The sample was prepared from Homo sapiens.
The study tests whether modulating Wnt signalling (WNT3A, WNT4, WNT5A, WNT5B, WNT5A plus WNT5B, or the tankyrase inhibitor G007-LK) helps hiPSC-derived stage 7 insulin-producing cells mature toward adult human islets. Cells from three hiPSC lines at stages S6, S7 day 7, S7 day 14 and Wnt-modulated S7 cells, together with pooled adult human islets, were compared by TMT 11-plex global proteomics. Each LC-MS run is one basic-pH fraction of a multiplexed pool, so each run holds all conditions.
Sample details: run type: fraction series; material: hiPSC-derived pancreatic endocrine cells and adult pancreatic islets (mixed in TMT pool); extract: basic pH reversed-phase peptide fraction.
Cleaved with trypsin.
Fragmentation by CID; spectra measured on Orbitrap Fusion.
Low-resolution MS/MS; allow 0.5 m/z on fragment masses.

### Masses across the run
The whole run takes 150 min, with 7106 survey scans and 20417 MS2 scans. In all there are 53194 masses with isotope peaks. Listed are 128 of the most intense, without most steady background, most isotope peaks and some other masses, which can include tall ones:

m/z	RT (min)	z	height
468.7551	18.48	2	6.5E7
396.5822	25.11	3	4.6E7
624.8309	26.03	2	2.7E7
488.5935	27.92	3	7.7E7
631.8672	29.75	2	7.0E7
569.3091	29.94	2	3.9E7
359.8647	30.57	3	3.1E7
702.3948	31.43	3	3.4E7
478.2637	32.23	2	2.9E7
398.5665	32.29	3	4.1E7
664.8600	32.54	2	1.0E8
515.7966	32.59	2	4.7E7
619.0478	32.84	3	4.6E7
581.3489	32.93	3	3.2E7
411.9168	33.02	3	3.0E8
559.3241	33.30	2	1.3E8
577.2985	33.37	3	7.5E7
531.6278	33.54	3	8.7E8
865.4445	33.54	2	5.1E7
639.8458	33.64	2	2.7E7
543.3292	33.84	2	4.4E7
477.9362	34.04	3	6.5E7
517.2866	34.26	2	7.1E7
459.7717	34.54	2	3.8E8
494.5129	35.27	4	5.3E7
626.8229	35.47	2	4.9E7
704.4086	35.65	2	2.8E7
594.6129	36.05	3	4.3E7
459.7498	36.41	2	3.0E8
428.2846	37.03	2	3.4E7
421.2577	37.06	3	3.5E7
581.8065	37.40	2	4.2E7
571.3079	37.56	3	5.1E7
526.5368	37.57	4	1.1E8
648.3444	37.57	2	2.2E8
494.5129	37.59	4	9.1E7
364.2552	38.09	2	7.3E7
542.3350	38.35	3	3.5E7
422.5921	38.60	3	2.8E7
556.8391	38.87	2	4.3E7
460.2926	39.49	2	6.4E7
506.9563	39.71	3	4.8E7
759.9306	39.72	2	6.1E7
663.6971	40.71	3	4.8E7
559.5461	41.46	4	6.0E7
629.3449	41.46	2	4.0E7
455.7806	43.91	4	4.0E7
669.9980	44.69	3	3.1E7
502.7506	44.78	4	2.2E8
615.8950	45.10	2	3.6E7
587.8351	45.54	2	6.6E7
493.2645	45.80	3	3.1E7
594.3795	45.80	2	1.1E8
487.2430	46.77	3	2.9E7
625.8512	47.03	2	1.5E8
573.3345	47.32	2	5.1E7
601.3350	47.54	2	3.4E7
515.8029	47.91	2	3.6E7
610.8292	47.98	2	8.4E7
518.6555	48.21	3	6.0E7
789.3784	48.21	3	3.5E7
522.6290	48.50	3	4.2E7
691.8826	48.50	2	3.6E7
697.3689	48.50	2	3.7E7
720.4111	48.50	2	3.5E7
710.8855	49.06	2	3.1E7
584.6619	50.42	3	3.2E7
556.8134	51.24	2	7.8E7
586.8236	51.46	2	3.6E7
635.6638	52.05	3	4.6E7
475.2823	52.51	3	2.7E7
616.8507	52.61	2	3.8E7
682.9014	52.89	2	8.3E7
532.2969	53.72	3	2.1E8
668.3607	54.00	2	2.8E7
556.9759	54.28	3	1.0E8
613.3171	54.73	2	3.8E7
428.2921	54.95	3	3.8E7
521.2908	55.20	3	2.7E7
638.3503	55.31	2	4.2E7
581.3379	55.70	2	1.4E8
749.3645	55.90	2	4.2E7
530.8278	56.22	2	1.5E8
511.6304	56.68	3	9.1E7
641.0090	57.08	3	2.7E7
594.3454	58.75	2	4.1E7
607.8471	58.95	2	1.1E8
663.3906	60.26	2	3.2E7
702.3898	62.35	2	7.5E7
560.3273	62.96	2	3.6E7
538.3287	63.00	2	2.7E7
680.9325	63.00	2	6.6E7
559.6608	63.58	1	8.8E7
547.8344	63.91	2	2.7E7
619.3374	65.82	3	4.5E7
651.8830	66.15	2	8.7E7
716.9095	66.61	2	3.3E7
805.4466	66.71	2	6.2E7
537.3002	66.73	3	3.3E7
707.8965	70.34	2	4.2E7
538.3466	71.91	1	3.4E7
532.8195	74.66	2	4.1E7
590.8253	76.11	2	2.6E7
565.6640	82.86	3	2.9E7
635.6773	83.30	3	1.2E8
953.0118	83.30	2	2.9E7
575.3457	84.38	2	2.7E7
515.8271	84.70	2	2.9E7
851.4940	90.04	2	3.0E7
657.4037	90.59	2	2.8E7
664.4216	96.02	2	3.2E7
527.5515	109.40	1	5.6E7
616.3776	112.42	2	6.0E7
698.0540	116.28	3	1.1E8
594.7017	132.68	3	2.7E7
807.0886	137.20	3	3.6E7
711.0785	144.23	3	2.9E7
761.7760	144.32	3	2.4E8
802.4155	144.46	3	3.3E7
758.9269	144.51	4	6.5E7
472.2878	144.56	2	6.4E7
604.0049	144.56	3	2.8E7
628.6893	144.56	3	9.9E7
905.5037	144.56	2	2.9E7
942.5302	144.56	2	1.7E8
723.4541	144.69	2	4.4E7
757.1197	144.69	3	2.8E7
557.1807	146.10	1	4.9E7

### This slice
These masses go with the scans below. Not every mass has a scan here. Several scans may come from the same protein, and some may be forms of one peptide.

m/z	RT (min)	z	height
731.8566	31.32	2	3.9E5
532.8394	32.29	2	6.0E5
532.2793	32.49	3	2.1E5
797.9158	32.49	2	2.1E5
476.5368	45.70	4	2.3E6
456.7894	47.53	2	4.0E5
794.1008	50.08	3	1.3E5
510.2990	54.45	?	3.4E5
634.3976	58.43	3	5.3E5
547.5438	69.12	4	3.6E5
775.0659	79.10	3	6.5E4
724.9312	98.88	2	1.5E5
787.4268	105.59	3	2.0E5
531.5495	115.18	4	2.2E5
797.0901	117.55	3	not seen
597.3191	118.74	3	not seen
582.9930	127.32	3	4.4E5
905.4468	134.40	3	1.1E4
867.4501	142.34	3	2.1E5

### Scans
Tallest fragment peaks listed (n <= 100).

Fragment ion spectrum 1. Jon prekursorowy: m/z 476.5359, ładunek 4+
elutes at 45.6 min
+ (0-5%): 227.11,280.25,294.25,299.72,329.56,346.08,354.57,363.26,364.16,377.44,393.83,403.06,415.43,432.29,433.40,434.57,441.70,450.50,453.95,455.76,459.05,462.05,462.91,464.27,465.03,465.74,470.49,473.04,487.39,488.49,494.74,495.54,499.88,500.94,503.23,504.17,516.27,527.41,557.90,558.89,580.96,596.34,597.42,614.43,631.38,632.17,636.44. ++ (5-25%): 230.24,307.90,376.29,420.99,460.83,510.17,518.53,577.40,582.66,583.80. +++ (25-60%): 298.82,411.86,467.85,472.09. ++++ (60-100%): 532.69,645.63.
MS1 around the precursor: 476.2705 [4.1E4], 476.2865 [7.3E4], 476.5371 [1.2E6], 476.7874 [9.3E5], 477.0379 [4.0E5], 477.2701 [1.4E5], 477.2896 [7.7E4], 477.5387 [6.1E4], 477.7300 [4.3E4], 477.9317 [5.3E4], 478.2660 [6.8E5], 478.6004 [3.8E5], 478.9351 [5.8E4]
Best match: [TMT6plex]-K[TMT6plex]AYLEPEHTK[TMT6plex] (prob. 95%)
From: MOB kinase activator 2 (MOB2, Q70IA6)
What each peak is:
376.29,y1
307.90,y3^2
420.99,y5^2
467.85,b4^2
532.69,b5^2
580.96,b6^2
645.63,b7^2
510.17,b9^3
596.34,y3-18
472.09,precursor-18^4
377.44,y1 isotope

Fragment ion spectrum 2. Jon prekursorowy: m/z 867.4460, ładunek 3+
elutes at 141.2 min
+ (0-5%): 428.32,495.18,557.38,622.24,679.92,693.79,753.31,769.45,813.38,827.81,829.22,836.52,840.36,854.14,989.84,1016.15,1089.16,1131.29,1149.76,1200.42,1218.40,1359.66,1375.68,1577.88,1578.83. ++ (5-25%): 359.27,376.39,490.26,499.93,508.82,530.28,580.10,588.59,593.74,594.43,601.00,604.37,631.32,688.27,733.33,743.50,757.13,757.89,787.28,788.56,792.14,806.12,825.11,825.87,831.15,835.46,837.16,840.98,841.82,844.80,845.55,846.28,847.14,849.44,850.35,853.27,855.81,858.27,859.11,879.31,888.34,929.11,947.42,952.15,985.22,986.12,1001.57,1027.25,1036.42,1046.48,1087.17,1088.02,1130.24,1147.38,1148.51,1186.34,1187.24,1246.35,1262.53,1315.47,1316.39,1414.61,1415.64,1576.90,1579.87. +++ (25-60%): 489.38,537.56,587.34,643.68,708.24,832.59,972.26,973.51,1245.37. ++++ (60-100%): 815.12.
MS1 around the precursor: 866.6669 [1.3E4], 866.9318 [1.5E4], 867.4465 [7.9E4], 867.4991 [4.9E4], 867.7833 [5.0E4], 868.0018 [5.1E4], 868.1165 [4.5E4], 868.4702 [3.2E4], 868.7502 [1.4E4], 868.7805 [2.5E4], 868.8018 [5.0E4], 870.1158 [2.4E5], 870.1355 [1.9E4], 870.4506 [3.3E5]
Best match: [TMT6plex]-QYGTISHGIVEVDPMLTPEER (prob. 98%)
From: Amyloid beta precursor like protein 2 (APLP2, Q06481)
What each peak is:
530.28,y4
631.32,y5
972.26,y8
1315.47,y11
508.82,b7^2
537.56,b8^2
643.68,b10^2
757.89,b12^2
815.12,b13^2
929.11,b15^2
1036.42,b17^2
1027.25,b17-18^2
593.74,y10^2 or b9^2
708.24,y12^2 or b11^2
1414.61,y12 or b11
1316.39,y11 isotope

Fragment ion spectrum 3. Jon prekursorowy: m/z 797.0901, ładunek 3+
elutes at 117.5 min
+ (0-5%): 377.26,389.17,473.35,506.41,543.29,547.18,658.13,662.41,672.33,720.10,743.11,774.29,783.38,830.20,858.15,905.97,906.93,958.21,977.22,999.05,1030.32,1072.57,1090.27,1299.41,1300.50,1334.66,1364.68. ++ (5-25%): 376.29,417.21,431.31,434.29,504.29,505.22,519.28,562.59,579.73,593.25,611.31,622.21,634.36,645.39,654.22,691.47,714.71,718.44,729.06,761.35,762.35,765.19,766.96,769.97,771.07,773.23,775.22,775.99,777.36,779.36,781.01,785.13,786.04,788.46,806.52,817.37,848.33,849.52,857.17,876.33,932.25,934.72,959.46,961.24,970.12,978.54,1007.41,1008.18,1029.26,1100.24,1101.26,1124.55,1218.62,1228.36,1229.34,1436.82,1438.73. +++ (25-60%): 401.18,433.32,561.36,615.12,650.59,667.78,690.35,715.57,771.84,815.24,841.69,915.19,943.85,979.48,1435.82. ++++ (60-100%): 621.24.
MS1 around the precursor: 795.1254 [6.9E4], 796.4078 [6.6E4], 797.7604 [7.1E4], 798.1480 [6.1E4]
Best match: [TMT6plex]-GPADSLSTAAGAAELSAEGAGK[TMT6plex] (prob. 99%)
From: Interferon regulatory factor 2-binding protein 2 (IRF2BP2, Q7Z5L9)
What each peak is:
376.29,y1
433.32,y2
504.29,y3
561.36,y4
690.35,y5
761.35,y6
848.33,y7
645.39,y12^2
766.96,y15^2
579.73,b11^2
615.12,b12^2
650.59,b13^2
714.71,b14^2
771.84,b15^2
815.24,b16^2
915.19,b18^2
943.85,b19^2
979.48,b20^2
1007.41,b21^2
543.29,y4-18
762.35,b15-18^2
841.69,b17-18^2
377.26,y1 isotope
434.29,y2 isotope
505.22,y3 isotope
691.47,y5 isotope
849.52,y7 isotope

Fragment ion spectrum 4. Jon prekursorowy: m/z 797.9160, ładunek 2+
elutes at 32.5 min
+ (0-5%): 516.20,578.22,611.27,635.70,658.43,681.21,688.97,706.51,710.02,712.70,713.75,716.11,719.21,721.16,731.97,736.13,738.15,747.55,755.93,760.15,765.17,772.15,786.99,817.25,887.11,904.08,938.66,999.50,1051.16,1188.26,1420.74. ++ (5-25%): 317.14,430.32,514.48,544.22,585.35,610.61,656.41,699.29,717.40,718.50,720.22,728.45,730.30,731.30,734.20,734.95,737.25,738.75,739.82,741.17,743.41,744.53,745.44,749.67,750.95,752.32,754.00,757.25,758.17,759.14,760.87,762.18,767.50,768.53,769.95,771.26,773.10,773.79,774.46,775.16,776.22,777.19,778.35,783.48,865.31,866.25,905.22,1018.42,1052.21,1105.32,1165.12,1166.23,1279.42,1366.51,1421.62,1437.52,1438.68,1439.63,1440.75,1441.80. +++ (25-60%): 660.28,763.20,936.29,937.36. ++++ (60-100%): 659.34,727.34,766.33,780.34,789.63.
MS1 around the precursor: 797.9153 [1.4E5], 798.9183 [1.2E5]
Best match: [TMT6plex]-SINDASSISTSQR (prob. 99%)
From: Zinc finger protein 813 (ZNF813, Q6ZN06)
What each peak is:
578.22,y5
778.35,y7
865.31,y8
936.29,y9
317.14,b1
430.32,b2
544.22,b3
659.34,b4
730.30,b5
817.25,b6
1420.74,b12
999.50,b8-18
516.20,a3
660.28,b4 isotope
731.30,b5 isotope
866.25,y8 isotope

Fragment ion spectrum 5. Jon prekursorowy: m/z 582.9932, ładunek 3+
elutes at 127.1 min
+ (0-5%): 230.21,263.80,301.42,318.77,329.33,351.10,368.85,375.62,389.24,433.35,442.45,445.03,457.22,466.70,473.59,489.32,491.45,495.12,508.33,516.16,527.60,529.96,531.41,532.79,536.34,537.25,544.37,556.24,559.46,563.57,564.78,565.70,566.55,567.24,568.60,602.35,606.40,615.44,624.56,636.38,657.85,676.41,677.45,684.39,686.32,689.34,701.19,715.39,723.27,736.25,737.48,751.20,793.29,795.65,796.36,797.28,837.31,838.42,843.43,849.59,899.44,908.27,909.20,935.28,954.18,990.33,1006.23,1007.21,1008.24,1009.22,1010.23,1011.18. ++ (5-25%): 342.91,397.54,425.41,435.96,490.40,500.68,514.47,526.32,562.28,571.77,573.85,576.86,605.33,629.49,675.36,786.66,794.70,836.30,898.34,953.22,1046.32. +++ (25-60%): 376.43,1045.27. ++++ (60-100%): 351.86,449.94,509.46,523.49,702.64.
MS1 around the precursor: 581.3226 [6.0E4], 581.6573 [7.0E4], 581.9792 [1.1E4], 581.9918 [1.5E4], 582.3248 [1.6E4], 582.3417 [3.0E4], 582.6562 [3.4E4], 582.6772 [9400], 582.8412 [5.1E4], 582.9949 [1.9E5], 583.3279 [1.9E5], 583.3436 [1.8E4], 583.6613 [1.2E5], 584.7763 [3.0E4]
Best match: [TMT6plex]-VGHLDFFPN[Deamidated]GGK[TMT6plex] (prob. 99%)
From: Pancreatic lipase-related protein 2 (PNLIPRP2, P54317)
What each peak is:
376.43,y1
433.35,y2
490.40,y3
605.33,y4
702.64,y5
351.86,y5^2
849.59,y6
425.41,y6^2
329.33,b1
636.38,b4
898.34,b6
449.94,b6^2
571.77,b8^2
629.49,b9^2
514.47,b7-18^2
523.49,b7^2 or b3
491.45,y3 isotope
606.40,y4 isotope
899.44,b6 isotope

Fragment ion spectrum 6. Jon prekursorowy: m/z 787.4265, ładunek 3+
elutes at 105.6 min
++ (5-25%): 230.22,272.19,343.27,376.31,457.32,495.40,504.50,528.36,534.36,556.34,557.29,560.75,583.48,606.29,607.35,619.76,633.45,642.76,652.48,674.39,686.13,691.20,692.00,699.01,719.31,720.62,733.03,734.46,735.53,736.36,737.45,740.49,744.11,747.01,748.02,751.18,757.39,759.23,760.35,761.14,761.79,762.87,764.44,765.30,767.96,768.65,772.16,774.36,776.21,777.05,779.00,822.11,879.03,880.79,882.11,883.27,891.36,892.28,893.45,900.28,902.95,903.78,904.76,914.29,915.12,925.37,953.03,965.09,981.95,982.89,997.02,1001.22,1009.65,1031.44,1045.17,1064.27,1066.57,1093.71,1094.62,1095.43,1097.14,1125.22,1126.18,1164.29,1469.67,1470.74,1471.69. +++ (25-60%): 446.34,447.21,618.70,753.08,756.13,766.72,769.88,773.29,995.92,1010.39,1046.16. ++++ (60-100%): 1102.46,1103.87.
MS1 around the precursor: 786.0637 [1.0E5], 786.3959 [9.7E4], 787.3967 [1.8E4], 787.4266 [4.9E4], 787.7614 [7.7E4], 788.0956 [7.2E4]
Best match: [TMT6plex]-INVYYNEATGN[Deamidated]K[TMT6plex]YVPR (prob. 98%)
From: Tubulin beta-2B chain (TUBB2B, Q9BVA1)
What each peak is:
272.19,y2
534.36,y4
891.36,y5
446.34,y5^2
618.70,y9^2
902.95,y13^2
1009.65,y15^2
343.27,b1
457.32,b2
556.34,b3
719.31,b4
1469.67,b11
914.29,b12^2
995.92,b13^2
1045.17,b14^2
1093.71,b15^2
528.36,a3

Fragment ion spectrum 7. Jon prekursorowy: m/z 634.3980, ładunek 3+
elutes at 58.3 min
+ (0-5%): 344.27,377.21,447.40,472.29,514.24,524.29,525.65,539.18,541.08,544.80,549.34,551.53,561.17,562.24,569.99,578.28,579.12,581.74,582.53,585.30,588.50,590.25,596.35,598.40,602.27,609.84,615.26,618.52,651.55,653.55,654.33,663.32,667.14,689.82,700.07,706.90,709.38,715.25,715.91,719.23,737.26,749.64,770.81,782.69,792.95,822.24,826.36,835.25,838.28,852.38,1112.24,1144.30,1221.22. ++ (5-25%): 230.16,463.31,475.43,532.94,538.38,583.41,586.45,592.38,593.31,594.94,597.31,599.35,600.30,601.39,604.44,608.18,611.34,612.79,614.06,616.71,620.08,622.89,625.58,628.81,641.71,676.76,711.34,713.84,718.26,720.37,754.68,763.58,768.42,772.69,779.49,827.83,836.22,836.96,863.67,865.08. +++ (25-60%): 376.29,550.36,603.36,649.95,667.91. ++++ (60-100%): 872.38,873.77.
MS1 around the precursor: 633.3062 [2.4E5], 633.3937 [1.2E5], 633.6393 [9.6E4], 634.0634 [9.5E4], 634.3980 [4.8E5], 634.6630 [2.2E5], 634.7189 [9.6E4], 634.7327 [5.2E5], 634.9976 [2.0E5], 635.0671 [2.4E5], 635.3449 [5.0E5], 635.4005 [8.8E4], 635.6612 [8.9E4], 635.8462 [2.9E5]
Best match: [TMT6plex]-NQQILK[TMT6plex]DQVK[TMT6plex] (prob. 99%)
From: Early endosome antigen 1 (EEA1, Q15075)
What each peak is:
376.29,y1
475.43,y2
603.36,y3
718.26,y4
538.38,y5^2
594.94,y6^2
651.55,y7^2
779.49,y9^2
344.27,b1
472.29,b2
592.38,b6^2
649.95,b7^2
713.84,b8^2
763.58,b9^2
754.68,b9-18^2
583.41,b3-17 or b6-18^2
377.21,y1 isotope
604.44,y3 isotope
719.23,y4 isotope

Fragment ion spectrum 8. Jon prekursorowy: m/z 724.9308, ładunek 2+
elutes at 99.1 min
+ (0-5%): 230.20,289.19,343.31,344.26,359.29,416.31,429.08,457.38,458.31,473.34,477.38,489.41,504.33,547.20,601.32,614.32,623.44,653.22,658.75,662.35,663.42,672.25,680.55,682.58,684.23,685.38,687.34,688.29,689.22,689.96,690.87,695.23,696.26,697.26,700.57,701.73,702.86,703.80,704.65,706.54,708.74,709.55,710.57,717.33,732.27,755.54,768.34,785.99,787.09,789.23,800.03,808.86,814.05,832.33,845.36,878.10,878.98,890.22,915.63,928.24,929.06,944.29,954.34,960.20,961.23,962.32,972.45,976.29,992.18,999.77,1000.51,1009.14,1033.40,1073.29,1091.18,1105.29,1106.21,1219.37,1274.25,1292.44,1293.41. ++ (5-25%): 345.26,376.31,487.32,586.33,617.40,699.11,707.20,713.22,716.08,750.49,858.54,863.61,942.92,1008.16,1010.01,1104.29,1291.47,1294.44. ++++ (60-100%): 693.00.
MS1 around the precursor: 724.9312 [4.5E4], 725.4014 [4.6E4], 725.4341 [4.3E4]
Best match: [TMT6plex]-DAAVISWTK[TMT6plex] (prob. 99%)
From: Fibroblast growth factor receptor 2 (FGFR2, P21802)
What each peak is:
376.31,y1
477.38,y2
663.42,y3
750.49,y4
863.61,y5
345.26,b1
487.32,b3
586.33,b4
716.08,precursor-18^2

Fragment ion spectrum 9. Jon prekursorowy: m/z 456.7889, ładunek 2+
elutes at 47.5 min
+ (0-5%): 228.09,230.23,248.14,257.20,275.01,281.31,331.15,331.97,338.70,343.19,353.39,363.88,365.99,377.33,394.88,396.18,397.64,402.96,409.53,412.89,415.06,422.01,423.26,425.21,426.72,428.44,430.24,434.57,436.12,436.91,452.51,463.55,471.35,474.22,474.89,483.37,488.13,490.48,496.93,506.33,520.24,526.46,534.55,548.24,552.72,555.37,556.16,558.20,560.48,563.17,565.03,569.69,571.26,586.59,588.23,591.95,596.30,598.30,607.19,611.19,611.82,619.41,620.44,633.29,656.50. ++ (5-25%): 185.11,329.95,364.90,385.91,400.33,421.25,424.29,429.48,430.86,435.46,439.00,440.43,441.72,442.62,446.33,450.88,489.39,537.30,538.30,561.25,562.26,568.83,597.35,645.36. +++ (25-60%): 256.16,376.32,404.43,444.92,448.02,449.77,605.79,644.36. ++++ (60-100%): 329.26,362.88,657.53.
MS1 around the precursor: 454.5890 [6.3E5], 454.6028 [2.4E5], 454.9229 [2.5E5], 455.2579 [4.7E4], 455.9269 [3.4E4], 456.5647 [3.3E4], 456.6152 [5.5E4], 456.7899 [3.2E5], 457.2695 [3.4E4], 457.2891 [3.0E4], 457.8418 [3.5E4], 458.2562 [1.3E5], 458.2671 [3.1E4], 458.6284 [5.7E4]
Best match: [Acetyl]-AAAPALK[TMT6plex] (prob. 99%)
From: Alpha-mannosidase 2C1 (MAN2C1, Q9NTJ4)
What each peak is:
376.32,y1
489.39,y2
560.48,y3
657.53,y4
329.26,y4^2
364.90,y5^2
400.33,y6^2
185.11,b2
256.16,b3
424.29,b5
537.30,b6
471.35,y2-18
448.02,precursor-18^2
377.33,y1 isotope
425.21,b5 isotope
490.48,y2 isotope
538.30,b6 isotope

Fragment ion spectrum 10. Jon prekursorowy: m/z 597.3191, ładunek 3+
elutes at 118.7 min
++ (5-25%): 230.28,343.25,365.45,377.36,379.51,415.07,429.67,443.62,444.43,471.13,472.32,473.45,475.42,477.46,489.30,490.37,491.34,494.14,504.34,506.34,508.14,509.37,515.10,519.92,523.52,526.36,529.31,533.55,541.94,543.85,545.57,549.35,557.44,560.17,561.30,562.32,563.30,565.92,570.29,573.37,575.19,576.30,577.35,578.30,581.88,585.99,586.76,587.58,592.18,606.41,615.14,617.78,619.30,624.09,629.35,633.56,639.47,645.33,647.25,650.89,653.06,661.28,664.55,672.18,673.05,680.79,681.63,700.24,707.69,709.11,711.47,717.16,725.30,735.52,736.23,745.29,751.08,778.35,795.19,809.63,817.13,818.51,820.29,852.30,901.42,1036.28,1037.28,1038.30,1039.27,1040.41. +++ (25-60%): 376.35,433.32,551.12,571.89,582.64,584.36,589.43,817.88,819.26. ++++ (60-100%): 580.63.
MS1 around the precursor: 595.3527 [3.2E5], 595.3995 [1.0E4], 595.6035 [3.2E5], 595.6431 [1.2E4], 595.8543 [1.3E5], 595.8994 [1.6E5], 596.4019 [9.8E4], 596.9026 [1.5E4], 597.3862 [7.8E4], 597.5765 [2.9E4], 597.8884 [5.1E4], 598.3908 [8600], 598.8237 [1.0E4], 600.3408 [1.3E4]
Best match: unknown

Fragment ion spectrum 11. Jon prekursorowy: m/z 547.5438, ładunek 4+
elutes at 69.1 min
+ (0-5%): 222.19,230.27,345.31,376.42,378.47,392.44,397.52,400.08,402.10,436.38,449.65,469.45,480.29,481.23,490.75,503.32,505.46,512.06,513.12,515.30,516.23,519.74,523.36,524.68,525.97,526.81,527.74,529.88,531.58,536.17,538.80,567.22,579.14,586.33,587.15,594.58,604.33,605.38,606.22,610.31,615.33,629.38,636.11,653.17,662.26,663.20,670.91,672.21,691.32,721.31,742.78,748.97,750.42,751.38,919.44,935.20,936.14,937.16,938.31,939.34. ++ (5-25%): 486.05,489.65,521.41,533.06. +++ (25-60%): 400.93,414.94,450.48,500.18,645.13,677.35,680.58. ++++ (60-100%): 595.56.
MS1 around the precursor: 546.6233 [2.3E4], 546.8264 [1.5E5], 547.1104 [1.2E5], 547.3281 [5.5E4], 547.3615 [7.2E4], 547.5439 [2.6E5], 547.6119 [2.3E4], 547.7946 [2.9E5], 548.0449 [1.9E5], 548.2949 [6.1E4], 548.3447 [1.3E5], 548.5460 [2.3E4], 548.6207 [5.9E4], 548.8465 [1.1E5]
Best match: [TMT6plex]-DC[Carbamidomethyl]WHAVPSQRPTFK[TMT6plex] (prob. 99%)
From: Fibroblast growth factor receptor 2 (FGFR2, P21802) (or a close relative)
What each peak is:
376.42,y1
523.36,y2
721.31,y4
595.56,y8^2
645.13,y9^2
680.58,y10^2
748.97,y11^2
345.31,b1
691.32,b3
414.94,b4^2
450.48,b5^2

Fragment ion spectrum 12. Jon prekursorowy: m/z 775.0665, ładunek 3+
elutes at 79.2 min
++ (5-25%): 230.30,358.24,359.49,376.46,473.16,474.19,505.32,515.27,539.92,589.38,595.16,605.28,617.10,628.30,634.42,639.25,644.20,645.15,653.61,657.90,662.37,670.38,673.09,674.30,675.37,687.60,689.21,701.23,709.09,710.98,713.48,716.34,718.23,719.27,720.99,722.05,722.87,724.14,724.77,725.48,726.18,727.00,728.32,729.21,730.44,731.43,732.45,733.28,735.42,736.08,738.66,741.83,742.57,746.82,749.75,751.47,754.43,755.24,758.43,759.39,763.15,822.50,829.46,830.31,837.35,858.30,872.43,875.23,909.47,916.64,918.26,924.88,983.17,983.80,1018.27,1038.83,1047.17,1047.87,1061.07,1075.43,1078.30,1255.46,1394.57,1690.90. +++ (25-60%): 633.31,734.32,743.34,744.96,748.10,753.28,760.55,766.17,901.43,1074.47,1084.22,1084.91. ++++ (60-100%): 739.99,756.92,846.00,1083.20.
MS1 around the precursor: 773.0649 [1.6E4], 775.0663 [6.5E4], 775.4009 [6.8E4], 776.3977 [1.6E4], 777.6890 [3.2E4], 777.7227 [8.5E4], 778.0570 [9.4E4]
Best match: [TMT6plex]-QFQPQC[Carbamidomethyl]QVC[Carbamidomethyl]AEWK[TMT6plex]R (prob. 99%)
From: Uncharacterized protein CXorf38 (CXorf38, Q8TB03)
What each peak is:
718.23,y3
539.92,y6^2
589.38,y7^2
653.61,y8^2
733.28,y9^2
1690.90,y11
846.00,y11^2
983.80,y13^2
358.24,b1
505.32,b2
633.31,b3
730.44,b4
858.30,b5
738.66,b10^2
515.27,y2-17
829.46,y4-18
713.48,b4-17
605.28,a3
634.42,b3 isotope
719.27,y3 isotope

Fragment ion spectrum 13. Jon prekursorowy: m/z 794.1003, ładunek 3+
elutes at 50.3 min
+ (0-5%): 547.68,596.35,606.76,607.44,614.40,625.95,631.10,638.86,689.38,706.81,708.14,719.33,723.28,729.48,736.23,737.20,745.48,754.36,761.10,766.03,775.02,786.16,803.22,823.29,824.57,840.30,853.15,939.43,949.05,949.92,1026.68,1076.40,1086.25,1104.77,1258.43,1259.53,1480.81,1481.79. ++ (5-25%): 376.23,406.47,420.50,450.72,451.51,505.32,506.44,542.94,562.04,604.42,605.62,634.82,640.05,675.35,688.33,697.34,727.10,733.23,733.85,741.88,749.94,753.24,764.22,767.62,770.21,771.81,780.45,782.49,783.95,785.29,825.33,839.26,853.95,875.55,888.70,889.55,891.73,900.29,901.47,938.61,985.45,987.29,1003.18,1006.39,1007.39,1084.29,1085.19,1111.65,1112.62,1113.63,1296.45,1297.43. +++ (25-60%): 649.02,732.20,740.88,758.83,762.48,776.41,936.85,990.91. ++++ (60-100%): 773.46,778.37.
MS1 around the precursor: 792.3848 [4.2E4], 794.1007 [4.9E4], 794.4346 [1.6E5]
Best match: [TMT6plex]-VRQPEGPESSPSPAGAVEK[TMT6plex] (prob. 99%)
From: Killer cell lectin-like receptor subfamily G member 2 (KLRG2, A4D1S0)
What each peak is:
376.23,y1
505.32,y2
604.42,y3
675.35,y4
732.20,y5
803.22,y6
900.29,y7
450.72,y7^2
987.29,y8
1084.29,y9
1258.43,y11
839.26,b5
420.50,b5^2
562.04,b8^2
1296.45,b10
649.02,b10^2
697.34,b11^2
740.88,b12^2
825.33,b14^2
888.70,b16^2
938.61,b17^2
1003.18,b18^2
785.29,y6-18
762.48,y14-18^2
506.44,y2 isotope
733.23,y5 isotope
786.16,y6-18 isotope
840.30,b5 isotope
901.47,y7 isotope
1085.19,y9 isotope
1259.53,y11 isotope

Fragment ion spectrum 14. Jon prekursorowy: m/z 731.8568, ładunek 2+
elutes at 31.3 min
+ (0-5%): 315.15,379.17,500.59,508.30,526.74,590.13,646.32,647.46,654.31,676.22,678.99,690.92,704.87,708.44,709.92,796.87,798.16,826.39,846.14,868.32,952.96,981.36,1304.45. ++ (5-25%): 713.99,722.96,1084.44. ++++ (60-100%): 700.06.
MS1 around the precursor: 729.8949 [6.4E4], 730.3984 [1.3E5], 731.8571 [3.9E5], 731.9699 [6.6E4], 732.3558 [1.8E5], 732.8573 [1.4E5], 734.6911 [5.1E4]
Best match: [TMT6plex]-SYSSTLTDM[Oxidation]GR (prob. 90%)
From: Sorbin and SH3 domain-containing protein 2 (SORBS2, O94875)
What each peak is:
379.17,y3
1084.44,b8
722.96,precursor-18^2

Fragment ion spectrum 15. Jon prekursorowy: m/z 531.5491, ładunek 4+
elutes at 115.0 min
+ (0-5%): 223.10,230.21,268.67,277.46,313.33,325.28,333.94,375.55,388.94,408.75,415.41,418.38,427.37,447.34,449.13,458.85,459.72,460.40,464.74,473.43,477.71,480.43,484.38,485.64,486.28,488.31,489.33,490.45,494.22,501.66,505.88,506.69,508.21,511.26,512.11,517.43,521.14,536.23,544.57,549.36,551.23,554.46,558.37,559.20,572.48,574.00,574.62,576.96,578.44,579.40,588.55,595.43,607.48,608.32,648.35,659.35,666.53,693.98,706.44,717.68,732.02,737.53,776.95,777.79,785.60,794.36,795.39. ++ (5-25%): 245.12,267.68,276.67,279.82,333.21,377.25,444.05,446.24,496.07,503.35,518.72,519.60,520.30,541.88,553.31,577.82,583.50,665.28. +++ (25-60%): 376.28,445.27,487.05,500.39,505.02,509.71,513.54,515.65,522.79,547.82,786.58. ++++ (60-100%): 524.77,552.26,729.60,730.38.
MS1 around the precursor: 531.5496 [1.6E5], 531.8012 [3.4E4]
Best match: [TMT6plex]-SQNDLLTITLEEC[Carbamidomethyl]K[TMT6plex] at M+1 (prob. 40%)
From: Colorectal mutant cancer protein (MCC, P23508), if the peptide is right
What each peak is:
376.28,y1
665.28,y3
333.21,y3^2
794.36,y4
505.02,y6^2
445.27,b2
729.60,b11^2
377.25,y1 isotope
446.24,b2 isotope
795.39,y4 isotope

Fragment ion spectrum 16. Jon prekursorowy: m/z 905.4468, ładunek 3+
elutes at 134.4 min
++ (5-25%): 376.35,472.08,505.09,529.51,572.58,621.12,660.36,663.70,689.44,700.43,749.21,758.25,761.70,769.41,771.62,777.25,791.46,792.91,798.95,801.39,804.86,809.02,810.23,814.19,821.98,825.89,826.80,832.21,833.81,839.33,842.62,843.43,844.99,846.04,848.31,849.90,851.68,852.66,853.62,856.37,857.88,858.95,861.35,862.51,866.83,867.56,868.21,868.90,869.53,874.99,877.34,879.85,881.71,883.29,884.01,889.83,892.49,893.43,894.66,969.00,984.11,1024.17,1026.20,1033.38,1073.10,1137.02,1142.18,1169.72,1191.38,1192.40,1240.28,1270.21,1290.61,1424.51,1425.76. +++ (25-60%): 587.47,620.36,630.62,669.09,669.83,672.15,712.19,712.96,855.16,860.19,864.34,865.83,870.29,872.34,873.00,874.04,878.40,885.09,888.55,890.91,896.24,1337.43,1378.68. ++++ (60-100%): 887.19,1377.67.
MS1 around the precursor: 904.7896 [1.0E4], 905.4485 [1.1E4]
Best match: [TMT6plex]-IPMTPTSSFVSPPPPTAS[Phospho]PHSNR (prob. 85%)
From: Interferon regulatory factor 2-binding protein 2 (IRF2BP2, Q7Z5L9)
What each peak is:
777.25,y6
848.31,y7
1240.28,y11
1337.43,y12
669.09,y12^2
1424.51,y13
712.96,y13^2
672.15,b4
769.41,b5
870.29,b6
1191.38,b9
1290.61,b10
1377.67,b11
689.44,b11^2
883.29,b15^2
620.36,y12-98^2 or y11^2
873.00,precursor-98^3
1192.40,b9 isotope
1378.68,b11 isotope

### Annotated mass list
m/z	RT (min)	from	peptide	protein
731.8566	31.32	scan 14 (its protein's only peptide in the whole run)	[TMT6plex]-SYSSTLTDM[Oxidation]GR	SORBS2 (rests on one peptide)
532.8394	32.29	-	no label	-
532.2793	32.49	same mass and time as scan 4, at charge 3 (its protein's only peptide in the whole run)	[TMT6plex]-SINDASSISTSQR	ZNF813 (rests on one peptide)
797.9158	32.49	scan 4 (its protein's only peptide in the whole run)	[TMT6plex]-SINDASSISTSQR	ZNF813 (rests on one peptide)
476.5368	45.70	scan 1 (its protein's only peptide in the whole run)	[TMT6plex]-K[TMT6plex]AYLEPEHTK[TMT6plex]	MOB2 (rests on one peptide)
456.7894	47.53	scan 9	[Acetyl]-AAAPALK[TMT6plex]	MAN2C1
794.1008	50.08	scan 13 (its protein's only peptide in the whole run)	[TMT6plex]-VRQPEGPESSPSPAGAVEK[TMT6plex]	KLRG2 (rests on one peptide)
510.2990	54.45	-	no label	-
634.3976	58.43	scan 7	[TMT6plex]-NQQILK[TMT6plex]DQVK[TMT6plex]	EEA1
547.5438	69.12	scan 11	[TMT6plex]-DC[Carbamidomethyl]WHAVPSQRPTFK[TMT6plex]	FGFR2 (or a close relative)
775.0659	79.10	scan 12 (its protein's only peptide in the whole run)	[TMT6plex]-QFQPQC[Carbamidomethyl]QVC[Carbamidomethyl]AEWK[TMT6plex]R	CXorf38 (rests on one peptide)
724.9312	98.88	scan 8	[TMT6plex]-DAAVISWTK[TMT6plex]	FGFR2
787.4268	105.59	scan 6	[TMT6plex]-INVYYNEATGN[Deamidated]K[TMT6plex]YVPR	TUBB2B
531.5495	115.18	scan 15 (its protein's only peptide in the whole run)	[TMT6plex]-SQNDLLTITLEEC[Carbamidomethyl]K[TMT6plex] at M+1 (only a guess)	MCC, if the peptide is right (rests on one peptide)
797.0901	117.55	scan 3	[TMT6plex]-GPADSLSTAAGAAELSAEGAGK[TMT6plex]	IRF2BP2
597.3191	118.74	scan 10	no label	-
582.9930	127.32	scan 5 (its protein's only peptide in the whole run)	[TMT6plex]-VGHLDFFPN[Deamidated]GGK[TMT6plex]	PNLIPRP2 (rests on one peptide)
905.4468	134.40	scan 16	[TMT6plex]-IPMTPTSSFVSPPPPTAS[Phospho]PHSNR	IRF2BP2
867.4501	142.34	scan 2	[TMT6plex]-QYGTISHGIVEVDPMLTPEER	APLP2

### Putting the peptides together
- Scans 3 and 16: 2 peptides of Interferon regulatory factor 2-binding protein 2 (IRF2BP2, Q7Z5L9). These scans cover residues 268-289 and 389-411 of its 587 residues.
- Scans 8 and 11: 2 peptides of Fibroblast growth factor receptor 2 (FGFR2, P21802). These scans cover residues 66-74 and 738-751 of its 821 residues. 1 of the peptides could also come from a close relative.